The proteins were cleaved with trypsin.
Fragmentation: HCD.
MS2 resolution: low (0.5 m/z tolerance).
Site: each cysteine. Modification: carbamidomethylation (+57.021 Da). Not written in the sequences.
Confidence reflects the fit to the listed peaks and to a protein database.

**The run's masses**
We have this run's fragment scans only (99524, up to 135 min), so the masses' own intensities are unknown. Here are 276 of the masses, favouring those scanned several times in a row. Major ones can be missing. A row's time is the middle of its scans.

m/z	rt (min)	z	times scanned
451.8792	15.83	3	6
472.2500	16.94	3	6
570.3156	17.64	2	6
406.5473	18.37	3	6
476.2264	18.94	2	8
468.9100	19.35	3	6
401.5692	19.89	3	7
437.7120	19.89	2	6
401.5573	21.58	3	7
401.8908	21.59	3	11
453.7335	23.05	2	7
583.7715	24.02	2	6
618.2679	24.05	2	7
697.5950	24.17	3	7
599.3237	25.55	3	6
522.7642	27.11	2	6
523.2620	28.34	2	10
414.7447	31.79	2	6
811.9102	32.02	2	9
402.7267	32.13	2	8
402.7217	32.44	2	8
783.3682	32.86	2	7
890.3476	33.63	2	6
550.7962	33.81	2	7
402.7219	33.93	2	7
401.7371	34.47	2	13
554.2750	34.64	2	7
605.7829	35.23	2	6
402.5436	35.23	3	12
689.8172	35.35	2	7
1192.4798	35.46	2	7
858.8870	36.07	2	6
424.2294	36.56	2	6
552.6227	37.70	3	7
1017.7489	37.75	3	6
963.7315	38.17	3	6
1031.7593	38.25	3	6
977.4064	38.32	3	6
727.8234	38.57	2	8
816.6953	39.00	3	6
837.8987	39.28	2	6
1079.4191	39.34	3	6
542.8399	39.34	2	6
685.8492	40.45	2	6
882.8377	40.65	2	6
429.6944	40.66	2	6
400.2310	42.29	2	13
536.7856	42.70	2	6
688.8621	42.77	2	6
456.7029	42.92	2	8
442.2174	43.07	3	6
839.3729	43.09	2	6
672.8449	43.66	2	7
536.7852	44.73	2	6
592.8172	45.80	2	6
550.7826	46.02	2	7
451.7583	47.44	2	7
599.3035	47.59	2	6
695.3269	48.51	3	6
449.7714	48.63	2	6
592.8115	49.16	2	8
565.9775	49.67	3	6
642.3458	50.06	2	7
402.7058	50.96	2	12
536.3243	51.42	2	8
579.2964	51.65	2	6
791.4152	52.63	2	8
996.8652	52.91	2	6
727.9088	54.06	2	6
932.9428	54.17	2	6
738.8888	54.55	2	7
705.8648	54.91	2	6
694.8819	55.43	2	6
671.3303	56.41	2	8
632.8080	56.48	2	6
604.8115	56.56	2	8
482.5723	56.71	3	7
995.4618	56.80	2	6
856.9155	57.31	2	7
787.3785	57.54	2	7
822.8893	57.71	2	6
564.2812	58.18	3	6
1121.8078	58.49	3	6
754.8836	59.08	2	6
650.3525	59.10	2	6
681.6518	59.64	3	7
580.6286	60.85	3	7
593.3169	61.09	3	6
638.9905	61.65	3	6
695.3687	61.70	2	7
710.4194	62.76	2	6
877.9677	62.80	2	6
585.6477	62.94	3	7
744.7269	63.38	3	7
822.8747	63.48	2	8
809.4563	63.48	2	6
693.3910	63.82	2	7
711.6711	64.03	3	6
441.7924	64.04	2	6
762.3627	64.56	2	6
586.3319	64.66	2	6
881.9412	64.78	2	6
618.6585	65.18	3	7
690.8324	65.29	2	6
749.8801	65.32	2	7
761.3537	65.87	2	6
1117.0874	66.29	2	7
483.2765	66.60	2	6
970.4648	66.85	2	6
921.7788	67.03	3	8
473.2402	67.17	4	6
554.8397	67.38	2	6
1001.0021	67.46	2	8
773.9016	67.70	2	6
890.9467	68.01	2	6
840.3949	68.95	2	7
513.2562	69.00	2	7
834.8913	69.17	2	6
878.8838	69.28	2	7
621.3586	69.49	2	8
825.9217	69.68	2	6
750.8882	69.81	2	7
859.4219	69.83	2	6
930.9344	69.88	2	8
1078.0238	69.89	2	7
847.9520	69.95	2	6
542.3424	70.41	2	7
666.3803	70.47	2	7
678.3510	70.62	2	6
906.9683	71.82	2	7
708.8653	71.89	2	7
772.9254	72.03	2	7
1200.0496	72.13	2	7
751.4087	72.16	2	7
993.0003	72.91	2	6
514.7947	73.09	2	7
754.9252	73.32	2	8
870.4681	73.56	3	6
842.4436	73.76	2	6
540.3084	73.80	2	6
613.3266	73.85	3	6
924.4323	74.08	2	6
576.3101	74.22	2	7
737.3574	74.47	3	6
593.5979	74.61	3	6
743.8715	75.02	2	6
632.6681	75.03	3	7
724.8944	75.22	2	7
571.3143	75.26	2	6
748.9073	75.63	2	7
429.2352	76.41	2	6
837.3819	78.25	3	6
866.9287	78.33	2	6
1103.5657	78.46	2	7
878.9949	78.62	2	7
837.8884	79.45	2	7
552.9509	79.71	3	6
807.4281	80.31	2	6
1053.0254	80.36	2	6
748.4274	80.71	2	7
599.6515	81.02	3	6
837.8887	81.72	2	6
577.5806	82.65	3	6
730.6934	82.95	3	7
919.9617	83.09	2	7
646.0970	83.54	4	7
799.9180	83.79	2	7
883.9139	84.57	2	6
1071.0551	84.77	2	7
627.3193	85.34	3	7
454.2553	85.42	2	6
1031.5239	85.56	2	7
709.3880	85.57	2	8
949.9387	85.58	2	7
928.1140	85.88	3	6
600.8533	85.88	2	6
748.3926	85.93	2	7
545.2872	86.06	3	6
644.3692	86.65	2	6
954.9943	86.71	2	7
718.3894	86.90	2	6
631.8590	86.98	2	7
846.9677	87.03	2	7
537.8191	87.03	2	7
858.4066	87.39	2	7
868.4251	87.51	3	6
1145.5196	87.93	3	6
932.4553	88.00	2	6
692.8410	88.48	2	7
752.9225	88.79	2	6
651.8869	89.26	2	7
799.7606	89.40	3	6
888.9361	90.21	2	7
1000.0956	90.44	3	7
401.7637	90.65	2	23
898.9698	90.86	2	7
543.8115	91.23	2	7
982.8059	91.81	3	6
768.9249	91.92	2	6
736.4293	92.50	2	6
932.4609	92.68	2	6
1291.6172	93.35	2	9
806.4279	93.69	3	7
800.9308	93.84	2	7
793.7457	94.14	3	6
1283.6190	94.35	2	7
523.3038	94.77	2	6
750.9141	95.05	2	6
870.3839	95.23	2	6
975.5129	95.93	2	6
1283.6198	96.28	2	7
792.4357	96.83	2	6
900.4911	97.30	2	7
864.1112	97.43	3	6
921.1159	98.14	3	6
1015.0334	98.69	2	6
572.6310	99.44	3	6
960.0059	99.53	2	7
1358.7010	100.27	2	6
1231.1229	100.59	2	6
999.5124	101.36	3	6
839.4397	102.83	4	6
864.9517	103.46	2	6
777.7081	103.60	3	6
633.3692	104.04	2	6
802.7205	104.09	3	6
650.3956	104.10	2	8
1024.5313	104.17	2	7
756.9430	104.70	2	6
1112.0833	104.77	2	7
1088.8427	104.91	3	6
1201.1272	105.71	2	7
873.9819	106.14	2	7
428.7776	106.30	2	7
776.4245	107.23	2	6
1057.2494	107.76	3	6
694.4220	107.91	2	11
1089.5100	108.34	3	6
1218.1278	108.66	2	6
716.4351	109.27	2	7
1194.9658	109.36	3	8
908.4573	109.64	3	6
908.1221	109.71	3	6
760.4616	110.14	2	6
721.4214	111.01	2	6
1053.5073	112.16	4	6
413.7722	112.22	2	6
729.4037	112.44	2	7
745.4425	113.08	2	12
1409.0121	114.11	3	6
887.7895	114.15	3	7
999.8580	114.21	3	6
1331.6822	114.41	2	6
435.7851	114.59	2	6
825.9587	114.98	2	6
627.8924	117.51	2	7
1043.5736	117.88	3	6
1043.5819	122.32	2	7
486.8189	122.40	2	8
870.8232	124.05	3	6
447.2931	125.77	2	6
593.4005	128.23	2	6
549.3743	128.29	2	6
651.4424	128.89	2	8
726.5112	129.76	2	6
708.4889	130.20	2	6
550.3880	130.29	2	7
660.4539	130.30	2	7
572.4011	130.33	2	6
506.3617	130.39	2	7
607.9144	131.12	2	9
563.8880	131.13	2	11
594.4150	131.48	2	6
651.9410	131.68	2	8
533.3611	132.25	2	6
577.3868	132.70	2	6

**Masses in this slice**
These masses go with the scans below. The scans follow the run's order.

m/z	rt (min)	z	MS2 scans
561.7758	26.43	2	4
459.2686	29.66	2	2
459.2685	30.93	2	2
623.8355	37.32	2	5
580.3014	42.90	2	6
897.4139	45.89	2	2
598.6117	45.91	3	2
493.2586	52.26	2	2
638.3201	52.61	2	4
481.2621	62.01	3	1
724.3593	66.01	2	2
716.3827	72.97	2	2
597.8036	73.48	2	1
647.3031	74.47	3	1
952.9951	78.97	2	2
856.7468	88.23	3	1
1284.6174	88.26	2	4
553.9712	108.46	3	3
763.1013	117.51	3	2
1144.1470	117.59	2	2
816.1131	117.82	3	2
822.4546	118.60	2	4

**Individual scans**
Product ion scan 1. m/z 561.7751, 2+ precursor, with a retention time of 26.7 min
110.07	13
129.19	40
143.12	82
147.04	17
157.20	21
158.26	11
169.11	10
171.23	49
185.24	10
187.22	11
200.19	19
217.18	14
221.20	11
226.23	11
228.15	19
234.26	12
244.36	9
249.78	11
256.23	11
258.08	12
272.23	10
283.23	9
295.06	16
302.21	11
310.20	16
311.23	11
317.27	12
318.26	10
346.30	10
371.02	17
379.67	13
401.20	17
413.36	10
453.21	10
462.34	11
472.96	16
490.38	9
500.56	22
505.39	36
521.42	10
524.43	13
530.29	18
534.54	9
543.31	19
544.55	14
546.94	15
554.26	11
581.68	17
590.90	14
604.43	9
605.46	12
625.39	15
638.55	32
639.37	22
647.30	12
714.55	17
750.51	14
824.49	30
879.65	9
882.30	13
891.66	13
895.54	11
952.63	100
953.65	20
Top candidate: AVGAGEGAAEYK
Confidence: 99%
Assignments:
mz,ion
129.19,y1-H2O
143.12,a2
147.04,y1
171.23,b2
200.19,a3
228.15,b3
310.20,y2
524.43,b7-H2O
638.55,y6
824.49,y8
895.54,y9
952.63,y10
953.65,y10 13C

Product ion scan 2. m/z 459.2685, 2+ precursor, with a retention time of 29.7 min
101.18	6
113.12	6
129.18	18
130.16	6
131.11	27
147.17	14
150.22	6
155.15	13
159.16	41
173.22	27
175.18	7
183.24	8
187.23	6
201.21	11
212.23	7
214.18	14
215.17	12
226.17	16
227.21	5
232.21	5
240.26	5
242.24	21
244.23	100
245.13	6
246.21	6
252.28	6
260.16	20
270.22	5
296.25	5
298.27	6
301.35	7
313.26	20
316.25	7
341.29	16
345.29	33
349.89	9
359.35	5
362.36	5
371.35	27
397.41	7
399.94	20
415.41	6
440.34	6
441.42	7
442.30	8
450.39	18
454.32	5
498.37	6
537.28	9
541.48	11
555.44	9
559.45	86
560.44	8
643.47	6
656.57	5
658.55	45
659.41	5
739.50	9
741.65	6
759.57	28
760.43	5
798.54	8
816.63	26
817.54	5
Top candidate: TGTVTLTPK
Confidence: 99%
Assignments:
mz,ion
129.18,y1-H2O
131.11,a2
147.17,y1
159.16,b2
226.17,y2-H2O
232.21,a3
242.24,b3-H2O
244.23,y2
260.16,b3
341.29,b4-H2O
345.29,y3
359.35,b4
371.35,y7-H2O^2
399.94,y8-H2O^2
440.34,y4-H2O
441.42,y4-NH3
442.30,b5-H2O
450.39,precursor-H2O^2
541.48,y5-H2O
555.44,b6-H2O
559.45,y5
560.44,y5 13C
658.55,y6
659.41,y6 13C
759.57,y7
760.43,y7 13C
798.54,y8-H2O
816.63,y8
817.54,y8 13C

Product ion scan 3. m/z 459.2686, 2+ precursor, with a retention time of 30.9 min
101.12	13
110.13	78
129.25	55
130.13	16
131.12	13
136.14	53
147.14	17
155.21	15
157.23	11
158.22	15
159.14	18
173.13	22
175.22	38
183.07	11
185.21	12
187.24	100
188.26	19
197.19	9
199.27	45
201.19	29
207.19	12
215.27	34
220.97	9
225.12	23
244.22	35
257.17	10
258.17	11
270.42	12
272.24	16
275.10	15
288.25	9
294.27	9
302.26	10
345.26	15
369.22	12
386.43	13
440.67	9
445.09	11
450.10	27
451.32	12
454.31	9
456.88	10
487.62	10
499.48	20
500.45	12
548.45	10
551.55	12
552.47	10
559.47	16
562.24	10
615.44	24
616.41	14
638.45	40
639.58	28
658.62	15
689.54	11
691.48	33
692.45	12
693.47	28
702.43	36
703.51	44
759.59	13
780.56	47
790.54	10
The same precursor as scan 2. The peaks in common include scan 2's b2, y1, y2, y3, y5, y6 and y7.
Top candidate: TGTVTLTPK
Confidence: 90%
Assignments:
mz,ion
129.25,y1-H2O
147.14,y1
159.14,b2
244.22,y2
345.26,y3
559.47,y5
658.62,y6
759.59,y7

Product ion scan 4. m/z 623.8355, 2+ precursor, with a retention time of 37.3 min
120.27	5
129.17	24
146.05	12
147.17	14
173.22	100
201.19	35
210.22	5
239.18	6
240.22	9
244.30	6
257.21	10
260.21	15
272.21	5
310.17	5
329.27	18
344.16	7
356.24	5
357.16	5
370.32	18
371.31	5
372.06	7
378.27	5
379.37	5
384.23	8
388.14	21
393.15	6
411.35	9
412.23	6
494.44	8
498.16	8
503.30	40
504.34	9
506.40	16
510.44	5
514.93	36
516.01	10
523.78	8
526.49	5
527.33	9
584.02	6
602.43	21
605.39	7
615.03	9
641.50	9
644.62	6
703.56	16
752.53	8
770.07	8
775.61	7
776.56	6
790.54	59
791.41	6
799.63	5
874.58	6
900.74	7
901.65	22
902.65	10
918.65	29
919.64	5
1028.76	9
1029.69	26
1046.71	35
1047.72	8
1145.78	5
Top candidate: TVQQSTVDQLK
Confidence: 99%
Assignments:
mz,ion
129.17,y1-H2O
147.17,y1
173.22,a2
201.19,b2
260.21,y2
329.27,b3
370.32,y3-H2O
388.14,y3
503.30,y4
504.34,y4 13C
514.93,y9-H2O^2
523.78,y9^2
526.49,b5-H2O
527.33,b5-NH3
602.43,y5
615.03,precursor-H2O^2
703.56,y6
790.54,y7
791.41,y7 13C
901.65,y8-NH3
902.65,y8-NH3 13C
918.65,y8
919.64,y8 13C
1029.69,y9-NH3
1046.71,y9
1047.72,y9 13C
1145.78,y10

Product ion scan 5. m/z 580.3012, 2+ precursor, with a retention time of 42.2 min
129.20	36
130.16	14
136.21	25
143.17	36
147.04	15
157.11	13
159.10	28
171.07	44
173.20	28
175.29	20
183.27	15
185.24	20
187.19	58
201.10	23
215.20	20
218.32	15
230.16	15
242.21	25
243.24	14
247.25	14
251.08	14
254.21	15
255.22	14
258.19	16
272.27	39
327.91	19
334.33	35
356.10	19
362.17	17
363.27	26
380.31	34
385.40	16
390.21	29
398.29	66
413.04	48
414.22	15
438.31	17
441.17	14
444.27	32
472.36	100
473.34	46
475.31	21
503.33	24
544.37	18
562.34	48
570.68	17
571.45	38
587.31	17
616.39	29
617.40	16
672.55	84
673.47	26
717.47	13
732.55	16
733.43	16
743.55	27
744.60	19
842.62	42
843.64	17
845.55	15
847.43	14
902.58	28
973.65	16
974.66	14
Top candidate: DAAGTQIIGDAK
Confidence: 99%
Assignments:
mz,ion
129.20,y1-H2O
147.04,y1
159.10,a2
187.19,b2
201.10,y2-NH3
218.32,y2
230.16,a3
258.19,b3
390.21,y4
398.29,b5-H2O
503.33,y5
544.37,b6
571.45,precursor-H2O^2
616.39,y6
845.55,y8
902.58,y9
973.65,y10

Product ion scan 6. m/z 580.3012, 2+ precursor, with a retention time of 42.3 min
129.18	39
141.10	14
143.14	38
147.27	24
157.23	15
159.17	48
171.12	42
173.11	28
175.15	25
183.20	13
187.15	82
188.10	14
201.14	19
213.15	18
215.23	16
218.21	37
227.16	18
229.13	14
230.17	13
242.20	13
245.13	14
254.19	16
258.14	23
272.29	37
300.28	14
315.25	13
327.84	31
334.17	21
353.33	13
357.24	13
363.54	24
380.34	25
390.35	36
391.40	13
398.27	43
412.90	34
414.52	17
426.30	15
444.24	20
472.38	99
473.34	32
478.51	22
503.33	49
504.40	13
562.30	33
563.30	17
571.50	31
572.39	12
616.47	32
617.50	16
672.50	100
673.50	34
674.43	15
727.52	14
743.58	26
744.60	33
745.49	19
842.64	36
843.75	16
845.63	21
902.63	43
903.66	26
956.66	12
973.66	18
Same precursor as scan 5 and at about the same time. Recurring here: that scan's y1, y2, y4, y5, y6, y8, y9 and y10.
Top candidate: DAAGTQIIGDAK
Confidence: 99%
Assignments:
mz,ion
129.18,y1-H2O
147.27,y1
159.17,a2
187.15,b2
218.21,y2
258.14,b3
315.25,b4
390.35,y4
391.40,y4 13C
398.27,b5-H2O
503.33,y5
504.40,y5 13C
571.50,precursor-H2O^2
616.47,y6
617.50,y6 13C
727.52,y7-NH3
744.60,y7
745.49,y7 13C
845.63,y8
902.63,y9
903.66,y9 13C
973.66,y10

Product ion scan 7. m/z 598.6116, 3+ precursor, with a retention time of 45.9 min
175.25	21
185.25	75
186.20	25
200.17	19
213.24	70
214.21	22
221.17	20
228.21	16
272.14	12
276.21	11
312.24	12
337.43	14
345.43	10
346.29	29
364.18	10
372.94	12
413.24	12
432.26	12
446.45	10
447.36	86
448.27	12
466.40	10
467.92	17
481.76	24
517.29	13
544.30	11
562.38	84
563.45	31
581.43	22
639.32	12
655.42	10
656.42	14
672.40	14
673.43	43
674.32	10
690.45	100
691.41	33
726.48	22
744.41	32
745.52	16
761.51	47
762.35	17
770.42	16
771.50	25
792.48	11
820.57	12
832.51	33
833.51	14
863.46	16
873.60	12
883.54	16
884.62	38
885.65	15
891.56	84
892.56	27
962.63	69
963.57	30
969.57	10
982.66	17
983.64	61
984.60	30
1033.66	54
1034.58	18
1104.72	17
Top candidate: AAVDHSYFAAAQDTGNR
Confidence: 99%
Assignments:
mz,ion
175.25,y1
346.29,y3
372.94,b7^2
446.45,b8^2
447.36,y4
448.27,y4 13C
466.40,a5
481.76,b9^2
562.38,y5
563.45,y5 13C
581.43,b6
672.40,y6-H2O
673.43,y6-NH3
674.32,y6-NH3 13C
690.45,y6
691.41,y6 13C
726.48,b7-H2O
744.41,b7
745.52,b7 13C
761.51,y7
762.35,y7 13C
832.51,y8
833.51,y8 13C
891.56,b8
892.56,b8 13C
962.63,b9
963.57,b9 13C
1033.66,b10
1034.58,b10 13C
1104.72,b11

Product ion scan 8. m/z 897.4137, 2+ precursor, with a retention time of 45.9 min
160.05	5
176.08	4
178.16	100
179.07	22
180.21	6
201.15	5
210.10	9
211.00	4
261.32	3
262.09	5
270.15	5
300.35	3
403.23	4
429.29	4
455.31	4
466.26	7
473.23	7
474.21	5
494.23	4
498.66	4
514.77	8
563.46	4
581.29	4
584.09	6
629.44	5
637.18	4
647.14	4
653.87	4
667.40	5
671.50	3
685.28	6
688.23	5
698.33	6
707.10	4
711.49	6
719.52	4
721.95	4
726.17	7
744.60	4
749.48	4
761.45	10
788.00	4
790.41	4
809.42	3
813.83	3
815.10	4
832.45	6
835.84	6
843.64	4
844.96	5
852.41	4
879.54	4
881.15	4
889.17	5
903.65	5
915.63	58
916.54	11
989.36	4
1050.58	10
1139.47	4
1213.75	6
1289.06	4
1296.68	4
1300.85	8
Same neutral mass as scan 7, in a different charge state and at about the same time. The peaks in common include that scan's b6, y7 and y8.
Top candidate: AAVDHSYFAAAQDTGNR
Confidence: 90%
Assignments:
mz,ion
429.29,y4-H2O
494.23,b5
563.46,b6-H2O
581.29,b6
761.45,y7
832.45,y8
903.65,y9
1050.58,y10
1213.75,y11
1300.85,y12

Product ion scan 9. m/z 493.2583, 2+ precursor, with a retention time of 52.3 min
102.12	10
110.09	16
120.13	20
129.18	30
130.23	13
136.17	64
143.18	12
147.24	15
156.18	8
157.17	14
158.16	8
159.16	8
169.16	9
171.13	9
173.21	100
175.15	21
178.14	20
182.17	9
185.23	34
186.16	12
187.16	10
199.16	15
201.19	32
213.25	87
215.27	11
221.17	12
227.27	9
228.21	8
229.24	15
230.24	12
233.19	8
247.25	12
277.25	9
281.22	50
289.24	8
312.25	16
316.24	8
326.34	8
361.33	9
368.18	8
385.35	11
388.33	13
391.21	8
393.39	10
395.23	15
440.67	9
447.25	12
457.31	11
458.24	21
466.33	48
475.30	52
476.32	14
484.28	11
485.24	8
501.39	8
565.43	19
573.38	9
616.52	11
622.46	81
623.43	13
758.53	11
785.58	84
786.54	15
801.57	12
Top candidate: SLYGVAYGR
Confidence: 95%
Assignments:
mz,ion
136.17,imm. Y
157.17,y1-H2O
173.21,a2
175.15,y1
201.19,b2
395.23,y3
466.33,y4
484.28,precursor-H2O^2
565.43,y5
573.38,b6-H2O
622.46,y6
623.43,y6 13C
785.58,y7
786.54,y7 13C

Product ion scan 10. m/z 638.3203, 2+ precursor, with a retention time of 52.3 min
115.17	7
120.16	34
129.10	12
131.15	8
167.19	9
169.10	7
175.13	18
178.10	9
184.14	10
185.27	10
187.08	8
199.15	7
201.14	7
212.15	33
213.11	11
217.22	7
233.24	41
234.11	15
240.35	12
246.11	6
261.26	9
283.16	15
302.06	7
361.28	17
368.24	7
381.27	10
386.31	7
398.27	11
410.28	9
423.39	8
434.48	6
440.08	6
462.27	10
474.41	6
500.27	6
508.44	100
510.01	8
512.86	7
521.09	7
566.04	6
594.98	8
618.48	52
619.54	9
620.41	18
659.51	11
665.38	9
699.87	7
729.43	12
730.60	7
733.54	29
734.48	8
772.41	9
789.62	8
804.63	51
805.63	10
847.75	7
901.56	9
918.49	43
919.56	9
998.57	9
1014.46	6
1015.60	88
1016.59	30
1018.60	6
Top candidate: FIPNADGSLGER
Confidence: 99%
Assignments:
mz,ion
175.13,y1
233.24,a2
261.26,b2
361.28,y3
474.41,y4
508.44,y10^2
618.48,y6
619.54,y6 13C
733.54,y7
734.48,y7 13C
804.63,y8
805.63,y8 13C
901.56,y9-NH3
918.49,y9
919.56,y9 13C
998.57,y10-NH3
1015.60,y10
1016.59,y10 13C

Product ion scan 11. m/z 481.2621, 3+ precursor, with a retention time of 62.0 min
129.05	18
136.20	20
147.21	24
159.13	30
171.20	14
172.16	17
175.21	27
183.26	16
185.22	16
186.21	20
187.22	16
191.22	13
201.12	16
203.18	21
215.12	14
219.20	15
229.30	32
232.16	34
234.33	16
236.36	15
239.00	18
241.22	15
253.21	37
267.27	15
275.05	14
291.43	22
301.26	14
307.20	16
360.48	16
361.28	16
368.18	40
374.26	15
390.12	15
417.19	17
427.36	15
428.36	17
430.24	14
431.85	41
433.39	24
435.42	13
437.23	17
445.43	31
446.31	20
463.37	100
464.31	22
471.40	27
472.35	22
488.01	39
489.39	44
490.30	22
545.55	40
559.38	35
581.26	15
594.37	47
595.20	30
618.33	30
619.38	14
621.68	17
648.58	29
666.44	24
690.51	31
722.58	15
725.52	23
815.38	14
Top candidate: (+42.01)-M(+15.99)KLKYSGLTASGK
Confidence: 85%
Assignments:
mz,ion
136.20,imm. Y
147.21,y1
186.21,y2-H2O
232.16,y5^2
291.43,y3
463.37,y5
464.31,y5 13C
559.38,b4
648.58,b12^2
722.58,b5

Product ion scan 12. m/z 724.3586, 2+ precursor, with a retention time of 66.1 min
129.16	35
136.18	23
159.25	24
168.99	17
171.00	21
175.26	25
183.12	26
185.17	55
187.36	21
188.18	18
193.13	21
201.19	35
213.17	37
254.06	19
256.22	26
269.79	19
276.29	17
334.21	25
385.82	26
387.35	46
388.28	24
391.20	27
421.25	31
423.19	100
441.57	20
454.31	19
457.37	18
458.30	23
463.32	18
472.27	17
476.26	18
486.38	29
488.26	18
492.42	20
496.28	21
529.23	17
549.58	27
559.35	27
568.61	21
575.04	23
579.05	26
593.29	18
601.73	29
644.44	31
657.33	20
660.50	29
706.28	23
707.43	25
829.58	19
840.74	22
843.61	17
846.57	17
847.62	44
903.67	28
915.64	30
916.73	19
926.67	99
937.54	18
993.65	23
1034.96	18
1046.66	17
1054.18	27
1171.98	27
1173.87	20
Top candidate: M(+15.99)EGSTPEVLDVVR
Confidence: 99%
Assignments:
mz,ion
175.26,y1
334.21,b3
421.25,b4
488.26,y4
601.73,y5
829.58,y7 or b8-H2O
847.62,b8
926.67,y8
1171.98,y11

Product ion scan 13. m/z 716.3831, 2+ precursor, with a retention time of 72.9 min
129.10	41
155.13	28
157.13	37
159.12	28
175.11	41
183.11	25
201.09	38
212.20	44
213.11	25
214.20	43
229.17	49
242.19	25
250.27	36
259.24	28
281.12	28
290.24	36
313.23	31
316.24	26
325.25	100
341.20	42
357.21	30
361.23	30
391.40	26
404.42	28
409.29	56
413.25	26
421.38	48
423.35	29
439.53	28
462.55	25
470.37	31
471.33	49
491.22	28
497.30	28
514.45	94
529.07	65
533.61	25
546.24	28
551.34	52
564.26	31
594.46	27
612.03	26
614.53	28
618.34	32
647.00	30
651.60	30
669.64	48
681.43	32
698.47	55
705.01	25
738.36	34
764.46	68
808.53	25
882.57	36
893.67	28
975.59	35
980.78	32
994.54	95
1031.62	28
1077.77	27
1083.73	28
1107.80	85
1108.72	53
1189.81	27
Top candidate: NPILTENVTGFAR
Confidence: 99%
Assignments:
mz,ion
157.13,y1-H2O
175.11,y1
212.20,b2
325.25,b3
551.34,y5
764.46,y7
893.67,y8
994.54,y9
1107.80,y10
1108.72,y10 13C

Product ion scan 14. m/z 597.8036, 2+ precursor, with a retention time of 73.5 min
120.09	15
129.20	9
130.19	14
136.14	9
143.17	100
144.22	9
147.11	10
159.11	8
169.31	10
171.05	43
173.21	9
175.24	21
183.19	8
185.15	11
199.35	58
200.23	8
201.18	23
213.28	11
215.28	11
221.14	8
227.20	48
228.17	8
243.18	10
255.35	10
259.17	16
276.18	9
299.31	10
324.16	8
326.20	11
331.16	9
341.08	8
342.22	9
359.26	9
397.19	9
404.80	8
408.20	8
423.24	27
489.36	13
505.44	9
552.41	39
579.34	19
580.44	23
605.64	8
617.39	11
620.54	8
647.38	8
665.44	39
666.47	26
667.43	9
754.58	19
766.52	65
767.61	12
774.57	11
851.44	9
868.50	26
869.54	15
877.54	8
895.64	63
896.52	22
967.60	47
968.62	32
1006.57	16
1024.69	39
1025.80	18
Top candidate: GLEETLEFTR
Confidence: 99%
Assignments:
mz,ion
120.09,imm. F
143.17,a2
171.05,b2
175.24,y1
259.17,y2-NH3
276.18,y2
423.24,y3
552.41,y4
665.44,y5
754.58,b7-H2O
766.52,y6
767.61,y6 13C
877.54,y7-H2O
895.64,y7
896.52,y7 13C
1006.57,y8-H2O
1024.69,y8
1025.80,y8 13C

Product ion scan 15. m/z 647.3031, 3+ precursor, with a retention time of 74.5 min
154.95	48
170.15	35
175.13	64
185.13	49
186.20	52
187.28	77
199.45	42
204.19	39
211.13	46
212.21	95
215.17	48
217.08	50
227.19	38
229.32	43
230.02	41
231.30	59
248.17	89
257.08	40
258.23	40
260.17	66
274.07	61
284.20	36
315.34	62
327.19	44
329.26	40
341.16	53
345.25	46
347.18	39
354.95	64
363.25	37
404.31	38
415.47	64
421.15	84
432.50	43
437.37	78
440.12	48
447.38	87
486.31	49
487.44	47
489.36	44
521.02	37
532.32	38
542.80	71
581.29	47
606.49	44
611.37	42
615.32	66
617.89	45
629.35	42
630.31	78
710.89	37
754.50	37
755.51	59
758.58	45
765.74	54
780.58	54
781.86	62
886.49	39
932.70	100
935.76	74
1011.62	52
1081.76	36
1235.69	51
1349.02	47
Top candidate: no confident match

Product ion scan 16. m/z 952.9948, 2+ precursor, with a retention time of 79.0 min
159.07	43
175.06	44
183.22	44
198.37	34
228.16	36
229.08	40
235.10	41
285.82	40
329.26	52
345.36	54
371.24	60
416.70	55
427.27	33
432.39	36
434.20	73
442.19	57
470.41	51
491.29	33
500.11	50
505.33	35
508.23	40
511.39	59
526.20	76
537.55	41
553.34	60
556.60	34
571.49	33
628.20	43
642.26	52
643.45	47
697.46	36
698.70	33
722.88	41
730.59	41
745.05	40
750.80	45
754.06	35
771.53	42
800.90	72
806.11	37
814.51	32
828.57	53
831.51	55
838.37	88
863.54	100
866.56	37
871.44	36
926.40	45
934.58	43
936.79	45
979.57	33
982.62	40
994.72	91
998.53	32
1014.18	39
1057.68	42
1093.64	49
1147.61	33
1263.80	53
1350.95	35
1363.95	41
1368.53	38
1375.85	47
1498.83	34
Top candidate: LAAGELSGIVGVSTSEASEK
Confidence: 90%
Assignments:
mz,ion
228.16,a3
434.20,y4
442.19,b5
642.26,b7
838.37,y8
1093.64,y11
1263.80,y13

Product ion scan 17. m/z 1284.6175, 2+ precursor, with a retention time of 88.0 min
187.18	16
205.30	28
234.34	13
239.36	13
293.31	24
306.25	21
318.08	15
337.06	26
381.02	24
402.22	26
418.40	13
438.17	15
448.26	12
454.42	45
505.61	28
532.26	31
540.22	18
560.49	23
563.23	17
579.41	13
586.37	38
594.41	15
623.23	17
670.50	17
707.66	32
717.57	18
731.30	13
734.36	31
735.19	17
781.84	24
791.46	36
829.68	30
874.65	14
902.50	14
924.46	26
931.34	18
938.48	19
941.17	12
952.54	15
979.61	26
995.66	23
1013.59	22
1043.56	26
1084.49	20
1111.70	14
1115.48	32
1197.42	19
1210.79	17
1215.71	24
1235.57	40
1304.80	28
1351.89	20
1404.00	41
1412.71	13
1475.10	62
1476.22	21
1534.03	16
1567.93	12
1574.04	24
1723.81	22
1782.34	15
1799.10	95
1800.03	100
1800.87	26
Top candidate: SAFSM(+15.99)TEPQVASSDATNIEAQIVR
Confidence: 90%
Assignments:
mz,ion
306.25,b3
540.22,b5
586.37,y5
623.23,b6-H2O
995.66,b9
1043.56,y9
1404.00,y13
1475.10,y14
1476.22,y14 13C
1574.04,y15
1723.81,b17-NH3
1799.10,y17
1800.03,y17 13C

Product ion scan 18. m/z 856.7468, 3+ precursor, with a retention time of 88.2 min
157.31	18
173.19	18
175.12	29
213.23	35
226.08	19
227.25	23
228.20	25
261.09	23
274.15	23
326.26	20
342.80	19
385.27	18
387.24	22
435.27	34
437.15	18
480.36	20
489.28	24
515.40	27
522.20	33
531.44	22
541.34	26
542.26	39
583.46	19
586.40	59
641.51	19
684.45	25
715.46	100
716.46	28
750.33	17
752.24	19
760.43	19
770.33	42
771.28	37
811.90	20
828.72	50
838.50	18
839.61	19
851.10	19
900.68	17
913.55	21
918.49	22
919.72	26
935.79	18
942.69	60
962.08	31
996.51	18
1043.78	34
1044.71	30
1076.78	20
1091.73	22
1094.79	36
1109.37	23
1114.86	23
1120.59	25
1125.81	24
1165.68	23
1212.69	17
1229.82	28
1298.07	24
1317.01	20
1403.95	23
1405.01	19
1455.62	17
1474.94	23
Same neutral mass as scan 17, in a different charge state and at about the same time. Recurring here: scan 17's y5, y9, y13 and y14.
Top candidate: SAFSM(+15.99)TEPQVASSDATNIEAQIVR
Confidence: 99%
Assignments:
mz,ion
175.12,y1
274.15,y2
387.24,y3
515.40,y4
522.20,b5-H2O or y9^2
586.40,y5
641.51,b6
715.46,y6
716.46,y6 13C
770.33,b7
828.72,y7
851.10,precursor-H2O^3
918.49,b18-H2O^2
942.69,y8
1043.78,y9
1091.73,b21^2
1094.79,b10
1114.86,y10
1165.68,b11
1212.69,y11-NH3
1229.82,y11
1403.95,y13
1405.01,y13 13C
1474.94,y14

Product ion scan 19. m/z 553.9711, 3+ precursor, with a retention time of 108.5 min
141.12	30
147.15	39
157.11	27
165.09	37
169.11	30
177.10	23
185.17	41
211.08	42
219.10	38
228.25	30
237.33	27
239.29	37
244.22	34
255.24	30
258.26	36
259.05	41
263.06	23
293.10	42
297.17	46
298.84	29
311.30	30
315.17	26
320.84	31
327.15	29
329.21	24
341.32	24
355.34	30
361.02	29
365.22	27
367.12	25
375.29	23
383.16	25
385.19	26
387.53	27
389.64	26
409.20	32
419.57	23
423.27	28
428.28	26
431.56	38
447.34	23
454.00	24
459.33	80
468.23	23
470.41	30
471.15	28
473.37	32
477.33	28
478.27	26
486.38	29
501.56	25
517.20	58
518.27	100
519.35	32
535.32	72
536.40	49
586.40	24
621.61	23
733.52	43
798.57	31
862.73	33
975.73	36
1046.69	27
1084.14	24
Top candidate: GAEAALTALEM(+15.99)INVLK
Confidence: 99%
Assignments:
mz,ion
147.15,y1
237.33,y4^2
258.26,b3
311.30,b4-H2O
329.21,b4
341.32,y3-H2O
473.37,y4
586.40,y5 or a7
733.52,y6
798.57,b9
862.73,y7
975.73,y8
1046.69,y9

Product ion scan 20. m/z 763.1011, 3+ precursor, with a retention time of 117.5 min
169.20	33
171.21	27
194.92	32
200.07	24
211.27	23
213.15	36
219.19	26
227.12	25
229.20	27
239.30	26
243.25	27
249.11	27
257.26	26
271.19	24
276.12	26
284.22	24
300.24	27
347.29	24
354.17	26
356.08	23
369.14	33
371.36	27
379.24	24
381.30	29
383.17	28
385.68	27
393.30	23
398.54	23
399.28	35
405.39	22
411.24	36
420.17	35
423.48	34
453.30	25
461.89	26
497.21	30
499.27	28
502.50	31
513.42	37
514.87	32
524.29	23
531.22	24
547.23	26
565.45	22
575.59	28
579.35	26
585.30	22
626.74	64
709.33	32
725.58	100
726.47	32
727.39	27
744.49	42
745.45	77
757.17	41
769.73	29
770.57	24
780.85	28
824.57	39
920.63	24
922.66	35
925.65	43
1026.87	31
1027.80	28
Top candidate: AAGGNPAQIAAQLAQTVVLPAGIR
Confidence: 90%
Assignments:
mz,ion
229.20,a4
239.30,b4-H2O
257.26,b4
371.36,b5
513.42,y5
725.58,y7
726.47,y7 13C
757.17,precursor-H2O^3
824.57,y8
922.66,b11
925.65,y9

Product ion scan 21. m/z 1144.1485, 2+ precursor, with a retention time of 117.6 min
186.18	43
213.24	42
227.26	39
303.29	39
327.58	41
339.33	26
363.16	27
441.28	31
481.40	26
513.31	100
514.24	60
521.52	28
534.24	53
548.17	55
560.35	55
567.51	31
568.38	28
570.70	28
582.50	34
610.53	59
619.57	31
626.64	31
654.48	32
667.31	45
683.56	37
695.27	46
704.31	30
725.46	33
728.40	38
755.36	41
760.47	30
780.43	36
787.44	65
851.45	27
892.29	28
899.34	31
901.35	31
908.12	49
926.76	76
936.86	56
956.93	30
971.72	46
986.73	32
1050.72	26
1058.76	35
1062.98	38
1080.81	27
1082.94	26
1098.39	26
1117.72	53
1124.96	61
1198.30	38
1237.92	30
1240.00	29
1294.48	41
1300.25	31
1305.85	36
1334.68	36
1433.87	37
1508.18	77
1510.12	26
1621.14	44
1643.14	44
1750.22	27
Top candidate: AAGGNPAQIAAQLAQTVVLPAGIR
Confidence: 90%
Assignments:
mz,ion
513.31,y5
521.52,b7-H2O
619.57,y12^2
626.64,y6
667.31,b8
683.56,y13^2
725.46,y7
780.43,b9
851.45,b10
1050.72,b12
1124.96,y11
1237.92,y12
1508.18,y15
1621.14,y16

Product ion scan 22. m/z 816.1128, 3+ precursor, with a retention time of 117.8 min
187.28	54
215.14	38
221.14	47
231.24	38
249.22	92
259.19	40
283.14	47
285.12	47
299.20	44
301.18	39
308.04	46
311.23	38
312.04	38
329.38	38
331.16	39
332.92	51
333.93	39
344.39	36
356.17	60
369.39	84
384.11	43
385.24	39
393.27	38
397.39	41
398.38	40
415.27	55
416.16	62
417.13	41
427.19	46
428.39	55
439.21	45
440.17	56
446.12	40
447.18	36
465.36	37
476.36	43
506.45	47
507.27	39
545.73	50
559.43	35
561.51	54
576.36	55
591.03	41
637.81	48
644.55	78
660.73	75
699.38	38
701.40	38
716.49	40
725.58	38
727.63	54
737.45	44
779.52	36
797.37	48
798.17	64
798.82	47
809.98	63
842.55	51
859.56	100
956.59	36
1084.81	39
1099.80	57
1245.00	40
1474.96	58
Top candidate: YTLELVDKSPDVLLNTLDALGR as its M+1 isotope
Confidence: 30%
Assignments:
mz,ion
416.16,y4
644.55,y6
699.38,y13^2
737.45,b13^2
809.98,precursor-H2O^3
859.56,y8

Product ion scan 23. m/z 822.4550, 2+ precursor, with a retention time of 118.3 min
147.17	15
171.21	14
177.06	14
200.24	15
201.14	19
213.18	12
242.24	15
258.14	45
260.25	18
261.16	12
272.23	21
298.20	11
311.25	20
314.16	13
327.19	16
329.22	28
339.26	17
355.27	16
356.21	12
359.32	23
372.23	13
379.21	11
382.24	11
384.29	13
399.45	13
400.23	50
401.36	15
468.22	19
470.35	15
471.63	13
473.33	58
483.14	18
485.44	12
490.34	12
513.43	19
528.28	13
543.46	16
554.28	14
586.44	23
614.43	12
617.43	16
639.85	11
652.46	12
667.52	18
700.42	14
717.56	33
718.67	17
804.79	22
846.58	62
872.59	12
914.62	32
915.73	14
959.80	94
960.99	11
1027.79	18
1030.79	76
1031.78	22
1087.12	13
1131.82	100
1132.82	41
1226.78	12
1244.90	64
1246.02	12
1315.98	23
Against scan 19, the neutral mass is about 16.00 Da lighter. The peaks in common include scan 19's b3, b4, y1 and y4. Shifted by that mass: that scan's y6 to 717.56, y7 to 846.58, y8 to 959.80, y9 to 1030.79.
Top candidate: GAEAALTALEMINVLK
Confidence: 99%
Assignments:
mz,ion
147.17,y1
242.24,y2-H2O
258.14,b3
260.25,y2
311.25,b4-H2O
329.22,b4
359.32,y3
372.23,a5
382.24,b5-H2O
400.23,b5
401.36,b5 13C
473.33,y4
485.44,a6
513.43,b6
586.44,y5
614.43,b7
667.52,b8-H2O
700.42,y6-NH3
717.56,y6
718.67,y6 13C
846.58,y7
959.80,y8
960.99,y8 13C
1030.79,y9
1031.78,y9 13C
1131.82,y10
1132.82,y10 13C
1226.78,y11-H2O
1244.90,y11
1246.02,y11 13C
1315.98,y12

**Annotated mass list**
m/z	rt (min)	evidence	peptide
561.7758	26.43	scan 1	AVGAGEGAAEYK
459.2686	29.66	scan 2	TGTVTLTPK
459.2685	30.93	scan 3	TGTVTLTPK
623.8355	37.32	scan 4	TVQQSTVDQLK
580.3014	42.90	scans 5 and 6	DAAGTQIIGDAK
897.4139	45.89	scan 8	AAVDHSYFAAAQDTGNR
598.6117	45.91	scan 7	AAVDHSYFAAAQDTGNR
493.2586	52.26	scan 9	SLYGVAYGR
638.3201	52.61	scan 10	FIPNADGSLGER
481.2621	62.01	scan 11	(+42.01)-M(+15.99)KLKYSGLTASGK
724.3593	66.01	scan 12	M(+15.99)EGSTPEVLDVVR
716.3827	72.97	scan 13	NPILTENVTGFAR
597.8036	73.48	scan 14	GLEETLEFTR
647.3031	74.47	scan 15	not assigned
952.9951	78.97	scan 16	LAAGELSGIVGVSTSEASEK
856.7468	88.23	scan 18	SAFSM(+15.99)TEPQVASSDATNIEAQIVR
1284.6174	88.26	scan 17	SAFSM(+15.99)TEPQVASSDATNIEAQIVR
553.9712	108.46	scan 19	GAEAALTALEM(+15.99)INVLK
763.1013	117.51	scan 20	AAGGNPAQIAAQLAQTVVLPAGIR
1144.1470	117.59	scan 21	AAGGNPAQIAAQLAQTVVLPAGIR
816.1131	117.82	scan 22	YTLELVDKSPDVLLNTLDALGR as its M+1 isotope (only a guess)
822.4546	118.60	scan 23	GAEAALTALEMINVLK